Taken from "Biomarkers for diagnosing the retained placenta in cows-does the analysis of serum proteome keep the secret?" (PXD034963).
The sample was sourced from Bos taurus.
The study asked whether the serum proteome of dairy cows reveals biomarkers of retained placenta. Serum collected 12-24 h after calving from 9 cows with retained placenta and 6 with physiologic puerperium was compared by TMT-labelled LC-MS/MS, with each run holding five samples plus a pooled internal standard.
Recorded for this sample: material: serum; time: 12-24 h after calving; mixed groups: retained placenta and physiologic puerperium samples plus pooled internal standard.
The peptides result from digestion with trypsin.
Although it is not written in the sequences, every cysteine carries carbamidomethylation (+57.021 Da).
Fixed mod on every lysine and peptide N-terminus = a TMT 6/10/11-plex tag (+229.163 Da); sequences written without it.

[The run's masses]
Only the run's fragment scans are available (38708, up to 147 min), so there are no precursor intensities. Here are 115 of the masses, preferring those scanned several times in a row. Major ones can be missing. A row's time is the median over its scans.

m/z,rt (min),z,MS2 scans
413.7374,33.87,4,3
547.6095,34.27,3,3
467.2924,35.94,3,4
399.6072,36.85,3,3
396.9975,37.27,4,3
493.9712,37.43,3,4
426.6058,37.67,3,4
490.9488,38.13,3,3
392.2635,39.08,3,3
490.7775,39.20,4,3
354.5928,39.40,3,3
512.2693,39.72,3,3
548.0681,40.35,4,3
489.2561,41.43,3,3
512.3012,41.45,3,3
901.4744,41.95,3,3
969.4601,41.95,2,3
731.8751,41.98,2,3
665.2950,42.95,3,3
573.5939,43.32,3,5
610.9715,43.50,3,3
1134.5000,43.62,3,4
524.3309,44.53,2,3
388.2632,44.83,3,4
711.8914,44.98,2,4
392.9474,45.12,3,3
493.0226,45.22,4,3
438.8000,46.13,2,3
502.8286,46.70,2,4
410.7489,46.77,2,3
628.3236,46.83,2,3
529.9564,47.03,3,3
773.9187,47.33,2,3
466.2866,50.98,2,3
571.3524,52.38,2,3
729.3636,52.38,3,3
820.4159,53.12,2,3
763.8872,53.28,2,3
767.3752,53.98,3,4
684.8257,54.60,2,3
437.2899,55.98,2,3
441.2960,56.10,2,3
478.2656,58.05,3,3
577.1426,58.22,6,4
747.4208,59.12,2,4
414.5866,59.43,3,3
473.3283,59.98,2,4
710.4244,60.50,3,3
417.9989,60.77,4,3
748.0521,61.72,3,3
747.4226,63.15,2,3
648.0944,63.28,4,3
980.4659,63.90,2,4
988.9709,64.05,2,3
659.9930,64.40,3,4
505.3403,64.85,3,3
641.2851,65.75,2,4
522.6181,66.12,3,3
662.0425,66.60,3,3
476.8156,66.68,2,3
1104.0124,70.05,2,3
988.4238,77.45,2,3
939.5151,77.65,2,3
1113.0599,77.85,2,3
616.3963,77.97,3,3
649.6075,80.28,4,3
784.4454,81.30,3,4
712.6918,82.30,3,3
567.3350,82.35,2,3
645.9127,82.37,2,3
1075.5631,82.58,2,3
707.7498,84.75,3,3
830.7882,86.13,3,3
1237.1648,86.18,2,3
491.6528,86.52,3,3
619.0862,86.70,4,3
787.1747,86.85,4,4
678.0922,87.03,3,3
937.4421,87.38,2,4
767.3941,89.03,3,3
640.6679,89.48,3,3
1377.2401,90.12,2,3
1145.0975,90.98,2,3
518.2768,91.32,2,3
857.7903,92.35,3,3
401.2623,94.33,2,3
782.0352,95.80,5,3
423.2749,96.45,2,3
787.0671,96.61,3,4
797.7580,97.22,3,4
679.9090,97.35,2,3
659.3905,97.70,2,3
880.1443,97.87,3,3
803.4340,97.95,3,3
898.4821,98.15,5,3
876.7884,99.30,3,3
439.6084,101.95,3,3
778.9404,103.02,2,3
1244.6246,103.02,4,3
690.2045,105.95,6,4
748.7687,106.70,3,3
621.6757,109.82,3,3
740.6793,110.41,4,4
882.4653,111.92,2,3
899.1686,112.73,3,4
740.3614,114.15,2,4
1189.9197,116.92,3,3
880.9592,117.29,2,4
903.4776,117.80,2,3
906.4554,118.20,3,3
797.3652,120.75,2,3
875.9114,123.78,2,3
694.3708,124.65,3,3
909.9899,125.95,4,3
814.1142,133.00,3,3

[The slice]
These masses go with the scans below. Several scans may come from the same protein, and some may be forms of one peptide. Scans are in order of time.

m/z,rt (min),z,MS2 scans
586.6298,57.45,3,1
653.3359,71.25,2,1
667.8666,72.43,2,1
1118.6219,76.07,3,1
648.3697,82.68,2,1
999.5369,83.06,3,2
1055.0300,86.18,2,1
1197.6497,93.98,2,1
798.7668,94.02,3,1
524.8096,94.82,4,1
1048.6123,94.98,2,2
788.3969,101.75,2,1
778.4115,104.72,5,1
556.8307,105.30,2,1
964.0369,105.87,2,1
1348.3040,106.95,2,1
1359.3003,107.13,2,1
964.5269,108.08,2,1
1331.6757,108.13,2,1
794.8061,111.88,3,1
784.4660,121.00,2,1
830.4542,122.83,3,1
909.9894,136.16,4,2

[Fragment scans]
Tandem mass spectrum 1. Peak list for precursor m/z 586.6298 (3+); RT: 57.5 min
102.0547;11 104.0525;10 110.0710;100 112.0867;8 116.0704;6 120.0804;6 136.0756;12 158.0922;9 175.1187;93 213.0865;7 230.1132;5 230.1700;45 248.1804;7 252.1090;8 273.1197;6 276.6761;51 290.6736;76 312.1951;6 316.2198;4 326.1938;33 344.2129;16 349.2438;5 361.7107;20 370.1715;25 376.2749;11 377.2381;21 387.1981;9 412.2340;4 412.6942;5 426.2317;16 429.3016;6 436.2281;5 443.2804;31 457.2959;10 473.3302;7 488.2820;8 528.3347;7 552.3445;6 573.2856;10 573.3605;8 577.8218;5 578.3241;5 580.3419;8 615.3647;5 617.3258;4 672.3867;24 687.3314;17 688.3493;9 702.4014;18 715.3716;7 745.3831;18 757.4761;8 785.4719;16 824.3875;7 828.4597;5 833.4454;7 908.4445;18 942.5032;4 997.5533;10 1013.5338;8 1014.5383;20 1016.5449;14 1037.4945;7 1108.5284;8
Call: FPVEMTHNHNFR - 0.99
From: Serpin family D member 1 (SERPIND1, F6R4P6)
Ion assignments:
imm H 110.0710
y1 175.1187
cleaved tag 230.1700
b1 377.2381
b4 702.4014
y5 687.3314
imm E 102.0547
imm M 104.0525
y4 573.2856
y1-NH3 158.0922
imm R-NH3 112.0867
b3 573.3605
b5 833.4454
y6 824.3875
imm F 120.0804
y3 436.2281
y6^2 412.6942
a1 349.2438
Looks chimeric with: VGGHAAEYGAEALER/3 at m/z 586.97, with b3 443.2804, y4 488.2820, b4 580.3419, y5 617.3258, y7 745.3831, y8 908.4445, y9 1037.4945, y10 1108.5284

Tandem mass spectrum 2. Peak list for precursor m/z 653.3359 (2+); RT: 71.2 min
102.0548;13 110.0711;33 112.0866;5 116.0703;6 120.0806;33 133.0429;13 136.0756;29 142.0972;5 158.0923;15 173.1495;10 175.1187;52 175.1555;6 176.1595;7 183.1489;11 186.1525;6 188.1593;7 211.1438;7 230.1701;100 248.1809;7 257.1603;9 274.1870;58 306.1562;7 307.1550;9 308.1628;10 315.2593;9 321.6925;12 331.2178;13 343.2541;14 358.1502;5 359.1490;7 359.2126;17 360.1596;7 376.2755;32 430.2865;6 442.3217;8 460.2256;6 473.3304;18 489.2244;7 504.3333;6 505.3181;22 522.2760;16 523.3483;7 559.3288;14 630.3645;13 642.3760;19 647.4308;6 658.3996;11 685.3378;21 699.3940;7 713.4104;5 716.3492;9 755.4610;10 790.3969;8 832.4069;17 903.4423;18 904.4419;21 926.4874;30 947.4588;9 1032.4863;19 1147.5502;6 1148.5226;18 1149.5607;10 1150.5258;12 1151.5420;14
Call: EYYFAEVR - 0.99
From: Serpin family D member 1 (SERPIND1, F6R4P6)
Ion assignments:
cleaved tag 230.1701
y2 274.1870
y1 175.1187
imm F 120.0806
imm Y 136.0756
b3 685.3378
b6 1032.4863
b5 903.4423
b1 359.2126
b4 832.4069
b2 522.2760
y1-NH3 158.0923
imm E 102.0548
a1 331.2178
y2-NH3 257.1603
y7 947.4588
imm R-NH3 112.0866

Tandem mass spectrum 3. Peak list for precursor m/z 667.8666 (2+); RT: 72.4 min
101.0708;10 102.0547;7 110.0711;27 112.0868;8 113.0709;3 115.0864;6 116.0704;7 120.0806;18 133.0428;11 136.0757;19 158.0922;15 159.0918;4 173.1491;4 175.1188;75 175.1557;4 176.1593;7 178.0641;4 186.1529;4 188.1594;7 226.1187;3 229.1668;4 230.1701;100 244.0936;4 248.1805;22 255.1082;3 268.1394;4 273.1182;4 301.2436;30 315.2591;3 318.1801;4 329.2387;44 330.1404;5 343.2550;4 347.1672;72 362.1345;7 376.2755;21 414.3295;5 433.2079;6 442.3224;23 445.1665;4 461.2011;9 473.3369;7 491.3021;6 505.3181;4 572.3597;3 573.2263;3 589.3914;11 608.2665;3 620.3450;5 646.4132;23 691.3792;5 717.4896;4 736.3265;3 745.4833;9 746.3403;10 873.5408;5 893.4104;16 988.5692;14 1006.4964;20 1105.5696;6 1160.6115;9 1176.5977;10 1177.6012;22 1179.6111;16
Call: VIFGVQDGDR - 0.99
From: Complement C3 (C3, Q2UVX4)
Ion assignments:
cleaved tag 230.1701
y1 175.1188
y3 347.1672
b1 329.2387
a1 301.2436
b2 442.3224
b4 646.4132
y9 1006.4964
imm F 120.0806
y8 893.4104
y1-NH3 158.0922
b7 988.5692
b3 589.3914
imm Q 101.0708
y7 746.3403
b5 745.4833
b9 1160.6115
imm R-NH3 112.0868
y3-NH3 330.1404
a2 414.3295
b6 873.5408
QD internal 244.0936
y2-NH3 273.1182
IFG internal 318.1801
a5 717.4896
y4-NH3 445.1665
y5-NH3 573.2263

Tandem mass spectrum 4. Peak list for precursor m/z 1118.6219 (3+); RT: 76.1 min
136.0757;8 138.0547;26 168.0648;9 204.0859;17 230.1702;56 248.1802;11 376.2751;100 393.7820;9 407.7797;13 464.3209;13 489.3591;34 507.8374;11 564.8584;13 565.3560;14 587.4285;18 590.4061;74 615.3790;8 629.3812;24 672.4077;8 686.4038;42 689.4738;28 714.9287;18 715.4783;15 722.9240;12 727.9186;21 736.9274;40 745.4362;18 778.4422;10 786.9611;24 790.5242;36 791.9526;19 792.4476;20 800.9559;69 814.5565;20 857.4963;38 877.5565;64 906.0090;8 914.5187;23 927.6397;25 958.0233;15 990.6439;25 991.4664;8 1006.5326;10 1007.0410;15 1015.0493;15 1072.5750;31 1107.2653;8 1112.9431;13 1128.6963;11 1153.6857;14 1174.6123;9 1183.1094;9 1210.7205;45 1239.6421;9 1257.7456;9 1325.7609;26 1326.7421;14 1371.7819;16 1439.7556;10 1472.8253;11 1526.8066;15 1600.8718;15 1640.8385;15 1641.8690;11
Call: KQVLSNENTQLNSNN(+0.98)GYLSTVTIK - 0.99
From: Complement C3 (C3, Q2UVX4)
Ion assignments:
y1 376.2751
y3 590.4061
b10^2 800.9559
y6 877.5565
cleaved tag 230.1702
y9 1210.7205
b8^2 686.4038
b9^2 736.9274
b11^2 857.4963
y5 790.5242
y2 489.3591
b15^2 1072.5750
y4 689.4738
y10 1325.7609
y7 990.6439
b4 927.6397
b7^2 629.3812
b12^2 914.5187
b9-H2O^2 727.9186
b3 814.5565
b10-NH3^2 792.4476
b10-H2O^2 791.9526
b1 587.4285
b8 1371.7819
y13 1640.8385
y12 1526.8066
b14-NH3^2 isotope 1007.0410
b2 715.4783
b13^2 958.0233
b14^2 1015.0493
b6^2 isotope 565.3560
y8 1153.6857
b6^2 564.8584
precursor-NH3^3 1112.9431
b4^2 464.3209
b3^2 407.7797
b6 1128.6963
b5^2 507.8374
b9 1472.8253
b14-NH3^2 1006.5326
b7 1257.7456
b12-NH3^2 906.0090
imm Y 136.0757

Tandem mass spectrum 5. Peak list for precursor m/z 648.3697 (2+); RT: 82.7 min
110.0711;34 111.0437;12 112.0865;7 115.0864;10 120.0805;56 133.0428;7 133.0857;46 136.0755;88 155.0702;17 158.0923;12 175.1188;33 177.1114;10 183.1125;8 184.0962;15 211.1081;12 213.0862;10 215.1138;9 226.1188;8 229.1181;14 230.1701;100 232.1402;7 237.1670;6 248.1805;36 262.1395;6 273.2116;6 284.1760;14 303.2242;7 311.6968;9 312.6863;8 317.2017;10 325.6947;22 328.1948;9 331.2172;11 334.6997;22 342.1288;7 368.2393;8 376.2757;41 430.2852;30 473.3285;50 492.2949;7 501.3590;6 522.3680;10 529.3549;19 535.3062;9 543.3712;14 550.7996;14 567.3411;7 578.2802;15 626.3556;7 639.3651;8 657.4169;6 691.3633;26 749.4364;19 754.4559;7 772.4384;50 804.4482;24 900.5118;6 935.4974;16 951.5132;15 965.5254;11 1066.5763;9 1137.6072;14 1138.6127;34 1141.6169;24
Call: TSCLLFLGR - 0.99
From: Serpin family D member 1 (SERPIND1, F6R4P6)
Ion assignments:
cleaved tag 230.1701
imm F 120.0805
y1 175.1188
b4 691.3633
b5 804.4482
b3 578.2802
b6 951.5132
y1-NH3 158.0923
y8 965.5254
b1 331.2172
y2-NH3 215.1138
y3-NH3 328.1948
precursor-H2O^2 639.3651
imm R-NH3 112.0865
imm C(cam) 133.0428
y4 492.2949
a1 303.2242
y2 232.1402

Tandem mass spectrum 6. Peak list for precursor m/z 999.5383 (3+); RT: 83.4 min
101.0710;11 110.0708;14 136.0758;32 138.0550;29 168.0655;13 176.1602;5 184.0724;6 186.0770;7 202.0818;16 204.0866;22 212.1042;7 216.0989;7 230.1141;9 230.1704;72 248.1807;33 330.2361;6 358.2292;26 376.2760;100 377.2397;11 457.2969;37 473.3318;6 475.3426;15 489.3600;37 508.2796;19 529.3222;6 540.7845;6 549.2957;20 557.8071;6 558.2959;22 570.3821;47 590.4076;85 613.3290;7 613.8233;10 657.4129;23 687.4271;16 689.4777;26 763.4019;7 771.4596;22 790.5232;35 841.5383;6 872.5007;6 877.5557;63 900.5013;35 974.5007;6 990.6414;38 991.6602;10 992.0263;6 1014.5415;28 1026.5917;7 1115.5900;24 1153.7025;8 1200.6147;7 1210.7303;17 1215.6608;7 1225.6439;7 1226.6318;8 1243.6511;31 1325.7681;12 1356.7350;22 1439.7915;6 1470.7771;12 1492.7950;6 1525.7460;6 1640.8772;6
Against scan 4, this peptide measures about 357.25 Da lighter. Shared peaks include that scan's y2, y3, y4, y5, y6, y7, y8 and y9. Shifted by that mass: that scan's b2 to 358.2292 (b1 here), b3 to 457.2969 (b2 here), b4 to 570.3821 (b3 here), b6 to 771.4596 (b5 here), b7 to 900.5013 (b6 here).
Call: QVLSNENTQLNSNN(+0.98)GYLSTVTIK - 0.90; QVLSNENTQLNSN(+0.98)NGYLSTVTIK - 0.05
Too few site-determining ions to place the modification firmly.
From: Complement C3 (C3, Q2UVX4)
Ion assignments (first sequence):
y1 376.2760
y3 590.4076
cleaved tag 230.1704
y6 877.5557
b3 570.3821
y7 990.6414
b2 457.2969
y2 489.3600
y5 790.5232
b6 900.5013
imm Y 136.0758
b9 1243.6511
b7 1014.5415
b1 358.2292
y4 689.4777
b8 1115.5900
b4 657.4129
b10 1356.7350
b5 771.4596
y9 1210.7303
SN internal 202.0818
b11 1470.7771
imm Q 101.0710
TQ internal 230.1141
y8 1153.7025
b9-NH3 1226.6318
b9-H2O 1225.6439
NT internal 216.0989
a9 1215.6608
TQ-H2O internal 212.1042
SN-H2O internal 184.0724
a6 872.5007
a1 330.2361
y16^2 992.0263
y11 1439.7915
y13 1640.8772

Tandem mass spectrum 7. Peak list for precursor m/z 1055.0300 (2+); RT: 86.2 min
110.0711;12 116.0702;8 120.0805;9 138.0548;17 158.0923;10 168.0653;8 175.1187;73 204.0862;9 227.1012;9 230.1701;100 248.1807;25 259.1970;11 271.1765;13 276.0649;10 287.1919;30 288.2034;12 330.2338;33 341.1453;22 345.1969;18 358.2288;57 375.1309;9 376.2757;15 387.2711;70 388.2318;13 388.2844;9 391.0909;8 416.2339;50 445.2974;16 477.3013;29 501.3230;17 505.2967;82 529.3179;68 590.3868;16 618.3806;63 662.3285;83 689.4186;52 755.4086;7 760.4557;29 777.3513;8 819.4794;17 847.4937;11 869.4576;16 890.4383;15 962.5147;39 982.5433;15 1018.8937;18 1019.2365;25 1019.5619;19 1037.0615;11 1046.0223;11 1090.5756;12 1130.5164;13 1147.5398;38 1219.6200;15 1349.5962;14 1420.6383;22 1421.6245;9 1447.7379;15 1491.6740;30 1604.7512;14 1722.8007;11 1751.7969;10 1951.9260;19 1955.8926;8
Call: GAFLAASDQELDCDVLR - 0.99
From: Serpin family D member 1 (SERPIND1, F6R4P6)
Ion assignments:
cleaved tag 230.1701
y5 662.3285
b3 505.2967
y1 175.1187
y3 387.2711
b4 618.3806
b2 358.2288
b5 689.4186
b8 962.5147
y9 1147.5398
a2 330.2338
b1 287.1919
y13 1491.6740
b6 760.4557
a3 477.3013
y12 1420.6383
a4 590.3868
b12 1447.7379
b10 1219.6200
y7 890.4383
y14 1604.7512
y11 1349.5962
y9-NH3 1130.5164
y2-NH3 271.1765
b9 1090.5756
y2 288.2034
a1 259.1970
precursor-H2O^2 1046.0223
b7 847.4937
DC internal 276.0649
y1-NH3 158.0923
CDV internal 375.1309
imm F 120.0805
y6 777.3513
DCD internal 391.0909

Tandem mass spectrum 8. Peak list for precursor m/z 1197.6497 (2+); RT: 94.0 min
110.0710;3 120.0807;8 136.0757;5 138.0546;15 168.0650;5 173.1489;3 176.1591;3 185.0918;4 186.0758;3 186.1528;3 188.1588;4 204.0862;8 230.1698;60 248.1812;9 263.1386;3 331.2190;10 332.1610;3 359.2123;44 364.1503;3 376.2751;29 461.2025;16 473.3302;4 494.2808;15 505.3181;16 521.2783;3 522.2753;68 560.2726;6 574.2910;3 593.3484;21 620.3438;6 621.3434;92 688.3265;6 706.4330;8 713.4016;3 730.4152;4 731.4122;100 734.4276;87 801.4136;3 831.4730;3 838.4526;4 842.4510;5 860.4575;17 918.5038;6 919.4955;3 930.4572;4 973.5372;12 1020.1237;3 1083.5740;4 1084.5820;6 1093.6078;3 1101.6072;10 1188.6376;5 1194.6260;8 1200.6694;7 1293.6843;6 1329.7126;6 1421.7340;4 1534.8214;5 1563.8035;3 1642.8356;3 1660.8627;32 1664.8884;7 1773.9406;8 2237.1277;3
Call: EYVLPSFEVQLEPEEK - 0.99
From: Complement C3 (C3, Q2UVX4)
Ion assignments:
y4 731.4122
b3 621.3434
b4 734.4276
b2 522.2753
cleaved tag 230.1698
b1 359.2123
y12 1660.8627
y1 376.2751
a3 593.3484
y5 860.4575
y2 505.3181
PSFE internal 461.2025
a2 494.2808
y6 973.5372
a1 331.2190
y7 1101.6072
b8 1194.6260
a4 706.4330
imm F 120.0807
y13 1773.9406
y8 1200.6694
b9 1293.6843
PSFEV internal 560.2726
PSFEVQ internal 688.3265
y9 1329.7126
b6 918.5038
y7-NH3 1084.5820
y5-H2O 842.4510
b11 1534.8214
precursor-H2O^2 1188.6376
imm Y 136.0757
b10 1421.7340
PS internal 185.0918
y7-H2O 1083.5740
y11 1563.8035
y12-H2O 1642.8356
PSF internal 332.1610
YV internal 263.1386
y4-H2O 713.4016
b5 831.4730
SFE internal 364.1503

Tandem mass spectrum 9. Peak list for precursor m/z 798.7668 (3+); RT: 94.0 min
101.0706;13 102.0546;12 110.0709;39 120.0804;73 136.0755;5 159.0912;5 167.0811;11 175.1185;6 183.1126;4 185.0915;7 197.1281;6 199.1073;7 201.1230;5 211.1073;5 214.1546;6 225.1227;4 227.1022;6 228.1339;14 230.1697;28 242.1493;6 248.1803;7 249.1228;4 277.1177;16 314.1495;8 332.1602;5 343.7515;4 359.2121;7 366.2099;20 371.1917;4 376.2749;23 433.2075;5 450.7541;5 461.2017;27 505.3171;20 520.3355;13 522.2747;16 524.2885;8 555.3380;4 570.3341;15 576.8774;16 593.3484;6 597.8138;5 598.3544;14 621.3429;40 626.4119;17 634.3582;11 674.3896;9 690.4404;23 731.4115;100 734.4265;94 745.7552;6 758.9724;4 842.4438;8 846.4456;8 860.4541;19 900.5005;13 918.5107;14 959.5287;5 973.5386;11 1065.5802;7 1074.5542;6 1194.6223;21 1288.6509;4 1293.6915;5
The same neutral mass as scan 8, in a different charge state and at about the same time. Shared peaks include scan 8's b6, b8, b9, y1, y2, y4, y5 and y6.
Call: EYVLPSFEVQLEPEEK - 0.99
From: Complement C3 (C3, Q2UVX4)
Ion assignments:
y4 731.4115
b4 734.4265
imm F 120.0804
b3 621.3429
cleaved tag 230.1697
PSFE internal 461.2017
y1 376.2749
b8 1194.6223
y2 505.3171
y4^2 366.2099
y5 860.4541
FE internal 277.1177
b2 522.2747
VQ internal 228.1339
b6 918.5107
imm Q 101.0706
b6-H2O 900.5005
imm E 102.0546
y3 634.3582
y6 973.5386
PS-H2O internal 167.0811
y5-H2O 842.4438
PSF-H2O internal 314.1495
b1 359.2121
PS internal 185.0915
EP-CO internal 199.1073
b7 1065.5802
EP internal 227.1022
QL-CO internal 214.1546
QL internal 242.1493
a3 593.3484
b9 1293.6915
imm Y 136.0755
PSF internal 332.1602
QLE internal 371.1917
FE-CO internal 249.1228
Looks chimeric with: VKPQQLVQHFEIDVDIFEPQGIR/4 at m/z 799.20, with y1 175.1185, y5 570.3341, y7 846.4456, y8 959.5287, y9 1074.5542, y11 1288.6509

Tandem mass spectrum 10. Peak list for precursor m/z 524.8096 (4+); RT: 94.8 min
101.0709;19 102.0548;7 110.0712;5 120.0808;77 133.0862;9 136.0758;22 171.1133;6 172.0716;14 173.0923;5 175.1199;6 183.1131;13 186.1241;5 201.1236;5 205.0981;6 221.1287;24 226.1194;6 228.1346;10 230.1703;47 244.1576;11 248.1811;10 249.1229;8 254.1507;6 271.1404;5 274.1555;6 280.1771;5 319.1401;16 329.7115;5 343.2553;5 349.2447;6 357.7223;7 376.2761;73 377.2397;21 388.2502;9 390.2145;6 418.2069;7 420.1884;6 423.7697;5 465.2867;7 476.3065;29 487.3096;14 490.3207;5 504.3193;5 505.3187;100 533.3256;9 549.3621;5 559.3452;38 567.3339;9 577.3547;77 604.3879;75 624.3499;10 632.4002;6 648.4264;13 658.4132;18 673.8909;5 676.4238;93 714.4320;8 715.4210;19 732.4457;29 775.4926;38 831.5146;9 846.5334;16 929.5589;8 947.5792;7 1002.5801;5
Call: FVTVVATFGNVQVEK - 0.99
From: Complement C3 (C3, Q2UVX4)
Ion assignments:
y2 505.3187
b4 676.4238
b3 577.3547
imm F 120.0808
y3 604.3879
y1 376.2761
cleaved tag 230.1703
b3-H2O 559.3452
b5 775.4926
y4 732.4457
b2 476.3065
TF-CO internal 221.1287
b1 377.2397
imm Q 101.0709
y4-NH3 715.4210
b4-H2O 658.4132
FGN internal 319.1401
b6 846.5334
y2-H2O 487.3096
GN internal 172.0716
VT-H2O internal 183.1131
a4 648.4264
y2-H2O^2 244.1576
VQ internal 228.1346
y5 831.5146
TF internal 249.1229
y4-H2O 714.4320
b7-H2O 929.5589
FGNV internal 418.2069
y4-H2O^2 357.7223
b7 947.5792
imm E 102.0548
FG internal 205.0981
VA internal 171.1133
a1 349.2447
TFGN internal 420.1884
GNV internal 271.1404
AT internal 173.0923
VT internal 201.1236
a3 549.3621
y7 1002.5801

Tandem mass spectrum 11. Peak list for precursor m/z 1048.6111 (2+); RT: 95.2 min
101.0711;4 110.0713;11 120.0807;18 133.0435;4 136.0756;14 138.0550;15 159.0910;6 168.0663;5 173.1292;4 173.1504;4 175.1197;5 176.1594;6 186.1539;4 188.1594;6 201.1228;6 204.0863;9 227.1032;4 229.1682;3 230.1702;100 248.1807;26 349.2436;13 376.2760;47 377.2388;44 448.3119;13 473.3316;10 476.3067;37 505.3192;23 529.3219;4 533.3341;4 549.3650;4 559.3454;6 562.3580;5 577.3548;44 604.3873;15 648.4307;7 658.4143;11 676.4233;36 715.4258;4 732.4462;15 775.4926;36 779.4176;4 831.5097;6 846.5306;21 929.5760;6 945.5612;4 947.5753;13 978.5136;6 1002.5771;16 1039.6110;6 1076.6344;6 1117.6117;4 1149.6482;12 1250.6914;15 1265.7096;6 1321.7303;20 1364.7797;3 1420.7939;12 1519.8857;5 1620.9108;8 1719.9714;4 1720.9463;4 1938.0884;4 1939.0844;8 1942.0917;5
Same neutral mass as scan 10, in a different charge state and at about the same time. Shared peaks include that scan's b6, b7, y1, y2, y3, y4, y5 and y7.
Call: FVTVVATFGNVQVEK - 0.99
From: Complement C3 (C3, Q2UVX4)
Ion assignments:
cleaved tag 230.1702
y1 376.2760
b1 377.2388
b3 577.3548
b2 476.3067
b5 775.4926
b4 676.4233
y2 505.3192
b6 846.5306
y10 1321.7303
imm F 120.0807
y7 1002.5771
y3 604.3873
y4 732.4462
y9 1250.6914
a1 349.2436
a2 448.3119
b7 947.5753
y11 1420.7939
y8 1149.6482
b4-H2O 658.4143
y13 1620.9108
a4 648.4307
b3-H2O 559.3454
b10 1265.7096
y5 831.5097
precursor-H2O^2 1039.6110
VT internal 201.1228
b8-H2O 1076.6344
y4-NH3 715.4258
y6 945.5612
b14 1720.9463
imm Q 101.0711
a3 549.3650
y14 1719.9714
VT-CO internal 173.1292
b11 1364.7797

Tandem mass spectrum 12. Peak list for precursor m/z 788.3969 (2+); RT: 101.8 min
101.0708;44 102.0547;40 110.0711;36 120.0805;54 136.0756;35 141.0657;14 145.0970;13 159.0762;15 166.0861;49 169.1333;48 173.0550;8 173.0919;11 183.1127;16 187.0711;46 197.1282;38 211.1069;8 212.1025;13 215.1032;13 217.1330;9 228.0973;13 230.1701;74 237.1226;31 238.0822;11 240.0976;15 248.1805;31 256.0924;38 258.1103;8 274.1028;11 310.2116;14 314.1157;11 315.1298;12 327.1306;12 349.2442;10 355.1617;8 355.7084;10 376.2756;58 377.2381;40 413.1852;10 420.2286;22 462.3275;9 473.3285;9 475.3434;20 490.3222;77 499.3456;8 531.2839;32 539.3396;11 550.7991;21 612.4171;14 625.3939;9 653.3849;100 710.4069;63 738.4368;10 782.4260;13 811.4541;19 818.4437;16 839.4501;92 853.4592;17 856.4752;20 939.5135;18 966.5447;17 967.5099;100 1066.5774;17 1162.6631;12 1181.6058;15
Call: FLYGEQVDGTAF - 0.99
From: Complement C3 (C3, Q2UVX4)
Ion assignments:
b6 967.5099
b3 653.3849
b5 839.4501
b2 490.3222
cleaved tag 230.1701
b4 710.4069
imm F 120.0805
y1 166.0861
GE internal 187.0711
imm Q 101.0708
imm E 102.0547
b1 377.2381
DGT-H2O internal 256.0924
imm Y 136.0756
y2 237.1226
a5 811.4541
a6 939.5135
b7 1066.5774
GT internal 159.0762
b8 1181.6058
EQ-H2O internal 240.0976
GT-H2O internal 141.0657
VD internal 215.1032
TA-CO internal 145.0970
GEQ internal 315.1298
TA internal 173.0919
DGT internal 274.1028
a1 349.2442
a2 462.3275
a3 625.3939
DG internal 173.0550
EQ internal 258.1103

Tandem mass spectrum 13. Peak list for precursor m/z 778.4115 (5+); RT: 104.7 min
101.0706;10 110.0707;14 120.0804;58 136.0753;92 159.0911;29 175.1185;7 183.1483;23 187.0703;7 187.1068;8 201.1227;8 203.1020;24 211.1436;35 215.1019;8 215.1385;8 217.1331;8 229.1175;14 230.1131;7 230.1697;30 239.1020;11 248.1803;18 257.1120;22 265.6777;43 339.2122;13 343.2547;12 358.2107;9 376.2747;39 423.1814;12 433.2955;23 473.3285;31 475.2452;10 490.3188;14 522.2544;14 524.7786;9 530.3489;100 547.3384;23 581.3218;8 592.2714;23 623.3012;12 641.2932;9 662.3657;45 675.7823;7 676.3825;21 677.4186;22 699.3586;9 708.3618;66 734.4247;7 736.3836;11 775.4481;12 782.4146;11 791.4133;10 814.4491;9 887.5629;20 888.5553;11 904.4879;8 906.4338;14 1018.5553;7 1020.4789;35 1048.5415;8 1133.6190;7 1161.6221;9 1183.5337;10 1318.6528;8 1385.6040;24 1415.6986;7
Call: IFGEDDNYSDVVDAAPPTRPGAGAGSVLPLFPGK - 0.90
From: Serpin family D member 1 (SERPIND1, F6R4P6)
Ion assignments:
y3 530.3489
imm Y 136.0753
imm F 120.0804
y3^2 265.6777
y1 376.2747
LP internal 211.1436
b7 1020.4789
cleaved tag 230.1697
b10 1385.6040
LP-CO internal 183.1483
y2 433.2955
b3 547.3384
y4 677.4186
b4 676.3825
y6 887.5629
b2 490.3188
b6 906.4338
y4^2 339.2122
b1 343.2547
b8 1183.5337
b5 791.4133
PLF internal 358.2107
SV internal 187.1068
DV internal 215.1019
GE internal 187.0703

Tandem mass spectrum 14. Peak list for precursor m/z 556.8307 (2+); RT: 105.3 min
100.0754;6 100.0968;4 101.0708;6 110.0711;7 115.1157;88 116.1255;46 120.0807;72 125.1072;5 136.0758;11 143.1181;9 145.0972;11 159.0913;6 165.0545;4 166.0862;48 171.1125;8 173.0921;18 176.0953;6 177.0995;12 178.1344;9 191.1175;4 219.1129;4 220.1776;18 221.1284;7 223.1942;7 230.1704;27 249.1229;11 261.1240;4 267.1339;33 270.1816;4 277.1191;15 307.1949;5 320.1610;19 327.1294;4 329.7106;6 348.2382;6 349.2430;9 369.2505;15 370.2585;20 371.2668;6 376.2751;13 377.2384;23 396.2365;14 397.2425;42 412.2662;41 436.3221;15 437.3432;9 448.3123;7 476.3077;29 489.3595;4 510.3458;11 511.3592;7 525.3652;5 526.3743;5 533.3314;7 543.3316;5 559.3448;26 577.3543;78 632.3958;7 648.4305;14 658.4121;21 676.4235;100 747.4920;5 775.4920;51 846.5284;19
Relative to scan 11, the neutral mass is about 983.56 Da lighter. The peaks in common include that scan's b1, b2, b3, b4, b5 and b6. Moved by the same mass: scan 11's y8 to 166.0862 (y1 here), y9 to 267.1339 (y2 here).
Call: FVTVVATF - 0.99
From: Complement C3 (C3, Q2UVX4)
Ion assignments:
b4 676.4235
b3 577.3543
imm F 120.0807
b5 775.4920
y1 166.0862
y2 267.1339
b2 476.3077
cleaved tag 230.1704
b3-H2O 559.3448
b1 377.2384
b4-H2O 658.4121
y3-H2O 320.1610
b6 846.5284
AT internal 173.0921
a4 648.4305
y2-H2O 249.1229
AT-CO internal 145.0972
a1 349.2430
VA-CO internal 143.1181
VA internal 171.1125
a2 448.3123
a5 747.4920
VVA internal 270.1816

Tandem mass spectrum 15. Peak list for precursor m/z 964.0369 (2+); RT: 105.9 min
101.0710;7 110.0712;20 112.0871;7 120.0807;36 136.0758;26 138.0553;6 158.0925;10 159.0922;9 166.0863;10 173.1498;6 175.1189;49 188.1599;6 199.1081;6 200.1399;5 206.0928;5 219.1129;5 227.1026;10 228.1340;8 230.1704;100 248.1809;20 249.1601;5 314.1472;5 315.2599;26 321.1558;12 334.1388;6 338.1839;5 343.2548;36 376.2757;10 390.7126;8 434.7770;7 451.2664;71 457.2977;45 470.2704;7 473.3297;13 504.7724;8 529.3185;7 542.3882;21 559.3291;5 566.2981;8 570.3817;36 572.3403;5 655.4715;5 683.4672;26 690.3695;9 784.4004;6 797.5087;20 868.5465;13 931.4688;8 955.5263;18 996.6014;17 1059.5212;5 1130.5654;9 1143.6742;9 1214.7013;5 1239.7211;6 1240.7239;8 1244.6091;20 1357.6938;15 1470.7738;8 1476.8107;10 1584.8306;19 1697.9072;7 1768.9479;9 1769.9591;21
Call: LNLLNAQFAFDLYR - 0.99
From: Serpin family D member 1 (SERPIND1, F6R4P6)
Ion assignments:
cleaved tag 230.1704
y3 451.2664
y1 175.1189
b2 457.2977
b1 343.2548
b3 570.3817
imm F 120.0807
b4 683.4672
a1 315.2599
imm Y 136.0758
a3 542.3882
b5 797.5087
y10 1244.6091
y13 1584.8306
precursor-NH3^2 955.5263
b7 996.6014
y11 1357.6938
b6 868.5465
y2-NH3 321.1558
b11 1476.8107
y1-NH3 158.0925
y9 1130.5654
b8 1143.6742
NL internal 228.1340
y4 566.2981
y7 931.4688
y12 1470.7738
imm R-NH3 112.0871
imm Q 101.0710
y6 784.4004
AFD internal 334.1388
a4 655.4715
NL-CO internal 200.1399
y8 1059.5212
NAQ internal 314.1472
b9 1214.7013
y2 338.1839
FA internal 219.1129

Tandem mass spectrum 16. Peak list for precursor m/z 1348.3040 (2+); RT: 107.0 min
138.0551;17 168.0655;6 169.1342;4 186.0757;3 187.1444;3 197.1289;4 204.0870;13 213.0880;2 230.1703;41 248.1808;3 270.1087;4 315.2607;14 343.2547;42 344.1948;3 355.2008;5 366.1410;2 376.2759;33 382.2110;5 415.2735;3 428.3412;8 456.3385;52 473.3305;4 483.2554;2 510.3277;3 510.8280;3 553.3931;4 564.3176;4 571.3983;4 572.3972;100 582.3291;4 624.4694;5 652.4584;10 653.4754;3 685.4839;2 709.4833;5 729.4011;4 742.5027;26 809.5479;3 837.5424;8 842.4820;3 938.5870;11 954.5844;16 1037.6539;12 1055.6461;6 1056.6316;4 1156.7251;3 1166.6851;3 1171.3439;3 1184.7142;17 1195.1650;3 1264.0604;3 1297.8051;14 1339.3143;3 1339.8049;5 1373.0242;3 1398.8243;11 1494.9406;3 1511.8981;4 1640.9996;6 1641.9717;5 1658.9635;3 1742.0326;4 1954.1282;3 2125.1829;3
Call: LLPVGQTVFITIETPDGIPVK - 0.99
From: Complement C3 (C3, Q2UVX4)
Ion assignments:
y3 572.3972
b2 456.3385
b1 343.2547
cleaved tag 230.1703
y1 376.2759
y5 742.5027
b9 1184.7142
y7 954.5844
b10 1297.8051
a1 315.2607
b8 1037.6539
y11 1398.8243
b7 938.5870
b4 652.4584
a2 428.3412
b6 837.5424
b13 1640.9996
y8 1055.6461
b5 709.4833
precursor-NH3^2 1339.8049
a4 624.4694
PVGQ internal 382.2110
y12 1511.8981
b14 1742.0326
PVGQTV internal 582.3291
PDG internal 270.1087
PV internal 197.1289
PV-CO internal 169.1342
b3 553.3931
y13 1658.9635
a9 1156.7251
b16 1954.1282
precursor-H2O^2 1339.3143
a6 809.5479
PD internal 213.0880
y4 685.4839
PVGQT internal 483.2554

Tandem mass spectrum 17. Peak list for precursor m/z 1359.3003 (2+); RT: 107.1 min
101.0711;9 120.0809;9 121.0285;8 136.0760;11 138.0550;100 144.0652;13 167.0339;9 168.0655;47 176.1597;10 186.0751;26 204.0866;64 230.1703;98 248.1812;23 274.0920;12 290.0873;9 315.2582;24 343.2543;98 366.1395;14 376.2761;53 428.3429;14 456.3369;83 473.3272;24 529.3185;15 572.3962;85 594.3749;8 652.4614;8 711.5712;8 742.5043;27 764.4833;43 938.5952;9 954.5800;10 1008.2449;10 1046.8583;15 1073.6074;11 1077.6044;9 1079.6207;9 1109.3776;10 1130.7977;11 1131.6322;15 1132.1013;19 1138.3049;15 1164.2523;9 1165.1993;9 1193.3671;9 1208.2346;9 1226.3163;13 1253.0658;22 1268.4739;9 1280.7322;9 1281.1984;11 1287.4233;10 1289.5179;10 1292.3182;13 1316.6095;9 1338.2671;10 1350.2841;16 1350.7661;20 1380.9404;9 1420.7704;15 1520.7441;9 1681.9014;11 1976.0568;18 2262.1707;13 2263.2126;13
Call: LLPVGQTVFITIETPDGIPVK and a sodium ion in place of a proton (+21.982 Da), position not fixed by the fragments - 0.40
From: Complement C3 (C3, Q2UVX4), if the peptide is right
Ion assignments:
b1 343.2543
cleaved tag 230.1703
y3 572.3962
b2 456.3369
y1 376.2761
y5 742.5043
a1 315.2582
precursor-NH3^2 1350.7661
precursor-H2O^2 1350.2841
y19^2 1131.6322
y11 1420.7704
a2 428.3429
y7 954.5800
b7 938.5952
imm F 120.0809
imm Q 101.0711
b4 652.4614

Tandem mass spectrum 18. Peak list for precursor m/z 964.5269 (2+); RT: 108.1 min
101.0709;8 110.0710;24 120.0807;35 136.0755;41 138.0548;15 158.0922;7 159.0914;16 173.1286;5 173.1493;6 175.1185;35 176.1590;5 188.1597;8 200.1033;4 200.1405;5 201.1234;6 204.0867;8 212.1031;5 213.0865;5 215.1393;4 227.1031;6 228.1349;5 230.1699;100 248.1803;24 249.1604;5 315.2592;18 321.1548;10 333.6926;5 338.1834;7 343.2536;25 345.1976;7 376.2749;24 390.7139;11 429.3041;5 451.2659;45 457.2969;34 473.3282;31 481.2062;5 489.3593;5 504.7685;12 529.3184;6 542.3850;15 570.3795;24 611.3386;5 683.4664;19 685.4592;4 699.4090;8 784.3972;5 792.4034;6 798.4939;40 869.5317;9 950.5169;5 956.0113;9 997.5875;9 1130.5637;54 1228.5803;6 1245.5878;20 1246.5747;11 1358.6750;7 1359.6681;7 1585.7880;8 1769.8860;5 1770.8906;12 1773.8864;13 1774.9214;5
Compared with scan 15, the neutral mass is about 0.98 Da heavier. The peaks in common include scan 15's b2, b3, b4, y1, y2, y3, y6 and y9. Moved by the same mass: scan 15's b5 to 798.4939, b6 to 869.5317, b7 to 997.5875, y10 to 1245.5878, y11 to 1358.6750.
Call: LNLLN(+0.98)AQFAFDLYR - 0.99
From: Serpin family D member 1 (SERPIND1, F6R4P6)
Ion assignments:
cleaved tag 230.1699
y9 1130.5637
y3 451.2659
imm Y 136.0755
b5 798.4939
y1 175.1185
imm F 120.0807
b2 457.2969
b1 343.2536
b3 570.3795
y10 1245.5878
b4 683.4664
a1 315.2592
a3 542.3850
y2-NH3 321.1548
b7 997.5875
b6 869.5317
precursor-NH3^2 956.0113
y13 1585.7880
imm Q 101.0709
y1-NH3 158.0922
y11 isotope 1359.6681
y11 1358.6750
y2 338.1834
NL internal 228.1349
y6 784.3972
a2 429.3041
FAFD internal 481.2062
NL-CO internal 200.1405
AQ internal 200.1033

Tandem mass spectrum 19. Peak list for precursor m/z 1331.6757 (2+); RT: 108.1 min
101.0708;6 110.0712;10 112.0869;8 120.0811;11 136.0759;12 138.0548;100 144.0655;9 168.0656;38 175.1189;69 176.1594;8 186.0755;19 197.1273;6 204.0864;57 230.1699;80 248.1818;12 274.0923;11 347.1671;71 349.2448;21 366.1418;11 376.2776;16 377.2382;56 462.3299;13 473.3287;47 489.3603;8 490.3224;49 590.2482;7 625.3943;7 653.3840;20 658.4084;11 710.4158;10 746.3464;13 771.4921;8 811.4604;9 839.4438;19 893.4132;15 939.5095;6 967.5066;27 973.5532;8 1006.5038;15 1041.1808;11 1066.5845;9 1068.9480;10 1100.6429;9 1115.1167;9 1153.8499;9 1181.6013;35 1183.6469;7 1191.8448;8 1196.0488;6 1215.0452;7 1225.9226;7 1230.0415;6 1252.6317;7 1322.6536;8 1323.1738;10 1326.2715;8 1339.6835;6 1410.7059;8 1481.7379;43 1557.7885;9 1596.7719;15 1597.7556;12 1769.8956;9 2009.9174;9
Compared with scan 12, the neutral mass is about 1086.56 Da heavier. Shared peaks include scan 12's b1, b2, b3, b4, b5, b6, b7 and b8. Moved by the same mass: scan 12's y1 to 1252.6317 (y11 here).
Call: FLYGEQVDGTAFVIFGVQDGDR - 0.99
From: Complement C3 (C3, Q2UVX4)
Ion assignments:
cleaved tag 230.1699
y3 347.1671
y1 175.1189
b1 377.2382
b2 490.3224
y14 1481.7379
b8 1181.6013
b6 967.5066
a1 349.2448
b3 653.3840
b5 839.4438
y9 1006.5038
y15 1596.7719
y8 893.4132
y7 746.3464
a2 462.3299
imm Y 136.0759
imm F 120.0811
b4 710.4158
precursor-NH3^2 1323.1738
b12 1557.7885
b7 1066.5845
a5 811.4604
precursor-H2O^2 1322.6536
b11 1410.7059
imm R-NH3 112.0869
a3 625.3943
y5 590.2482
y11 1252.6317
a6 939.5095
b10 1339.6835
imm Q 101.0708

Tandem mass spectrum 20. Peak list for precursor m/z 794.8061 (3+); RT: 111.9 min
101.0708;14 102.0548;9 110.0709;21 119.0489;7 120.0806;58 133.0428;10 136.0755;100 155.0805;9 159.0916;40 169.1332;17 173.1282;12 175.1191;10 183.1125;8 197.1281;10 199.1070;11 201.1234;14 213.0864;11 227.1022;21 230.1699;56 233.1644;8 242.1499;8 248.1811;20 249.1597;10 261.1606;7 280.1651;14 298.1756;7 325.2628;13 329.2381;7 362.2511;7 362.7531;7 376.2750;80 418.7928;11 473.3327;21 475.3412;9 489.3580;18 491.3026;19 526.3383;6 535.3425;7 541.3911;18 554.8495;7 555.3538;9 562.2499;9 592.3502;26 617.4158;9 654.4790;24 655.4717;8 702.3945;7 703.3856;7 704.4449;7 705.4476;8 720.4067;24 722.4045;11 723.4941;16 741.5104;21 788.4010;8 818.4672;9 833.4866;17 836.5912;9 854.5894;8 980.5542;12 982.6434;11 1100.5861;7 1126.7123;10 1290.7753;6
Call: VVLISLQSGYLFIQTDK - 0.99
From: Complement C3 (C3, Q2UVX4)
Ion assignments:
imm Y 136.0755
y1 376.2750
imm F 120.0806
cleaved tag 230.1699
y3 592.3502
b4 654.4790
y4 720.4067
b5 741.5104
y2 491.3026
b3 541.3911
y5 833.4866
b5-H2O 723.4941
IS internal 201.1234
imm Q 101.0708
y6 980.5542
IS-CO internal 173.1282
b7 982.6434
b9 1126.7123
LF-CO internal 233.1644
IS-H2O internal 183.1125
b6 854.5894
LQ internal 242.1499
y4-H2O 702.3945
b1 329.2381
LF internal 261.1606
y4-NH3 703.3856

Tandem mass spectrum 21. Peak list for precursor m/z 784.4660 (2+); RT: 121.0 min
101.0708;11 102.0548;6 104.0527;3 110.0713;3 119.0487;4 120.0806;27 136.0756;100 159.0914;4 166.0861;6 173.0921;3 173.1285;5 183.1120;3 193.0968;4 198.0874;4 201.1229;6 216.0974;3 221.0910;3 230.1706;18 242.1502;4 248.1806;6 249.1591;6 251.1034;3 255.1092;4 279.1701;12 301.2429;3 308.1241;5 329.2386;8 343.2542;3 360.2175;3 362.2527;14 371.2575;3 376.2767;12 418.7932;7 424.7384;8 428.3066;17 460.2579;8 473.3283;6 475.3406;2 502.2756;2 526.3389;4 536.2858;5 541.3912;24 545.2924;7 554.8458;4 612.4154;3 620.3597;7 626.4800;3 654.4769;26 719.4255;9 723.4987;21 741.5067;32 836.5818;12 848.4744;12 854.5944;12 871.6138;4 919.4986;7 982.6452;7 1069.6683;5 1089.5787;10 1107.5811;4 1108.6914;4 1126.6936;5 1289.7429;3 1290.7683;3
Relative to scan 20, this peptide measures about 814.48 Da lighter. The peaks in common include that scan's b1, b3, b4, b5, b6, b7 and b9.
Call: VVLISLQSGYLF - 0.99
From: Complement C3 (C3, Q2UVX4)
Ion assignments:
imm Y 136.0756
b5 741.5067
imm F 120.0806
b4 654.4769
b3 541.3912
b5-H2O 723.4987
cleaved tag 230.1706
b2 428.3066
b6-H2O 836.5818
y2 279.1701
b6 854.5944
imm Q 101.0708
b1 329.2386
b7 982.6452
IS internal 201.1229
y1 166.0861
IS-CO internal 173.1285
b8 1069.6683
SGY internal 308.1241
b9 1126.6936
GY-CO internal 193.0968
LQ internal 242.1502
QS-H2O internal 198.0874
b9-H2O 1108.6914
a1 301.2429
IS-H2O internal 183.1120
QS internal 216.0974
GY internal 221.0910
a4 626.4800

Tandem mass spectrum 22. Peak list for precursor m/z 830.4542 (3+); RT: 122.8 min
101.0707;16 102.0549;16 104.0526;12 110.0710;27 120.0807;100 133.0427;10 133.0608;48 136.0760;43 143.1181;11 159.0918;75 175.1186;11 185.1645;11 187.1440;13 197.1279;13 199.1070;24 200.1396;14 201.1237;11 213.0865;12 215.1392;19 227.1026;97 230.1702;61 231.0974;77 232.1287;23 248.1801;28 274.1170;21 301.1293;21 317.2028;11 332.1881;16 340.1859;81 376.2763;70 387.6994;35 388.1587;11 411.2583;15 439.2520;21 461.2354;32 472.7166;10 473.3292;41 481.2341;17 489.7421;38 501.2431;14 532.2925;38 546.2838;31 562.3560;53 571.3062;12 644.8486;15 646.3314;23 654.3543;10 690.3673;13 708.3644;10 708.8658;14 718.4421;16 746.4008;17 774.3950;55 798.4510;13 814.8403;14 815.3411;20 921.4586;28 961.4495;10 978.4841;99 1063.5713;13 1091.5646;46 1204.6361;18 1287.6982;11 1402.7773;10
Call: SSQNQFGILTLSWNIPELVN - 0.90
From: Complement C3 (C3, Q2UVX4)
Ion assignments:
imm F 120.0807
b7 978.4841
IPE internal 340.1859
imm W 159.0918
cleaved tag 230.1702
b5 774.3950
y1 133.0608
b8 1091.5646
b3 532.2925
b6 921.4586
b4 646.3314
y2 232.1287
PELV internal 439.2520
b9 1204.6361
a5 746.4008
imm E 102.0549
imm Q 101.0707
LSWN internal 501.2431
a8 1063.5713
y5 571.3062
SWN internal 388.1587
b1 317.2028
b10-H2O 1287.6982
b7-NH3 961.4495

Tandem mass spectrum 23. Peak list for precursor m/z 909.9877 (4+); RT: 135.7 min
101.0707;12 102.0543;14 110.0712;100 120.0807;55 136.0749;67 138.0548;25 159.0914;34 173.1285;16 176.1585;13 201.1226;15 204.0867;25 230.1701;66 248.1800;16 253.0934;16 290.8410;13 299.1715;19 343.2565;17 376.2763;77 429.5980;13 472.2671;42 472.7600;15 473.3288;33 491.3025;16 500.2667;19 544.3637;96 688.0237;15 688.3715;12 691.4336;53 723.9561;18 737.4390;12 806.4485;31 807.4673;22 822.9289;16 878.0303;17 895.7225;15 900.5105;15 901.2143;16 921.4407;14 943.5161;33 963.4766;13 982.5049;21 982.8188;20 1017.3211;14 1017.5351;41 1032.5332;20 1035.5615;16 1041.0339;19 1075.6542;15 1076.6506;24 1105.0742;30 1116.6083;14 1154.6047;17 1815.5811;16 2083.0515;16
Call: LESEETVVLEAHGGQGTIQVSVTVHDFPAK selected as M+1 - 0.60; LESEETVVLEAHGGQ(+0.98)GTIQVSVTVHDFPAK - 0.15
The 1 Da shift has two readings: isotope or deamidation.
From: Complement C3 (C3, Q2UVX4), if the peptide is right
Ion assignments (first sequence):
imm H 110.0712
y3 544.3637
y1 376.2763
cleaved tag 230.1701
imm F 120.0807
y4 691.4336
y6^2 472.2671
b7 1017.5351
y6 943.5161
y5 806.4485
b26^3 982.5049
b1 343.2565
TV-CO internal 173.1285
y18^2 1035.5615
HD internal 253.0934
TV internal 201.1226
imm E 102.0543
b8 1116.6083
b4 688.3715
imm Q 101.0707

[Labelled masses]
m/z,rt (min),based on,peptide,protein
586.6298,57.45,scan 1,FPVEMTHNHNFR,SERPIND1
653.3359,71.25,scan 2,EYYFAEVR,SERPIND1
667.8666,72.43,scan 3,VIFGVQDGDR,C3
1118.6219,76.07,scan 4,KQVLSNENTQLNSNN(+0.98)GYLSTVTIK,C3
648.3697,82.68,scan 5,TSCLLFLGR,SERPIND1
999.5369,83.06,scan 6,QVLSNENTQLNSNN(+0.98)GYLSTVTIK (site uncertain),C3
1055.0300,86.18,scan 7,GAFLAASDQELDCDVLR,SERPIND1
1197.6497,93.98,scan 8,EYVLPSFEVQLEPEEK,C3
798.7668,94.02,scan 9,EYVLPSFEVQLEPEEK,C3
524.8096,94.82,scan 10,FVTVVATFGNVQVEK,C3
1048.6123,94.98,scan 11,FVTVVATFGNVQVEK,C3
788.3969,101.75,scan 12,FLYGEQVDGTAF,C3
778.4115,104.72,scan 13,IFGEDDNYSDVVDAAPPTRPGAGAGSVLPLFPGK,SERPIND1
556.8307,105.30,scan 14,FVTVVATF,C3
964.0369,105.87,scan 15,LNLLNAQFAFDLYR,SERPIND1
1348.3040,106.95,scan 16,LLPVGQTVFITIETPDGIPVK,C3
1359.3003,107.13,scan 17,LLPVGQTVFITIETPDGIPVK with a sodium ion in place of a proton (+21.982 Da); the site is not settled (only a guess),"C3, if the peptide is right"
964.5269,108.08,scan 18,LNLLN(+0.98)AQFAFDLYR,SERPIND1
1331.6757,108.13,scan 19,FLYGEQVDGTAFVIFGVQDGDR,C3
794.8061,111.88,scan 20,VVLISLQSGYLFIQTDK,C3
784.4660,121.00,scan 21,VVLISLQSGYLF,C3
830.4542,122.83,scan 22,SSQNQFGILTLSWNIPELVN,C3
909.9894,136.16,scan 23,LESEETVVLEAHGGQGTIQVSVTVHDFPAK selected as M+1 (uncertain),"C3, if the peptide is right"

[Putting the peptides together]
- Scans 1, 2, 5, 7, 13, 15 and 18: 6 peptides of Serpin family D member 1 (SERPIND1, F6R4P6). These scans cover residues 154-187, 193-206, 309-316, 370-381, 397-413 and 551-559 of its 566 residues.
- Scans 3, 4, 6, 8, 9, 10, 11, 12, 14, 16, 19, 20, 21 and 22: 12 peptides of Complement C3 (C3, Q2UVX4). These scans cover residues 66-89, 104-135, 155-175, 180-199, 225-240 and 258-279 of its 1661 residues. Scans 17 and 23 may belong here too.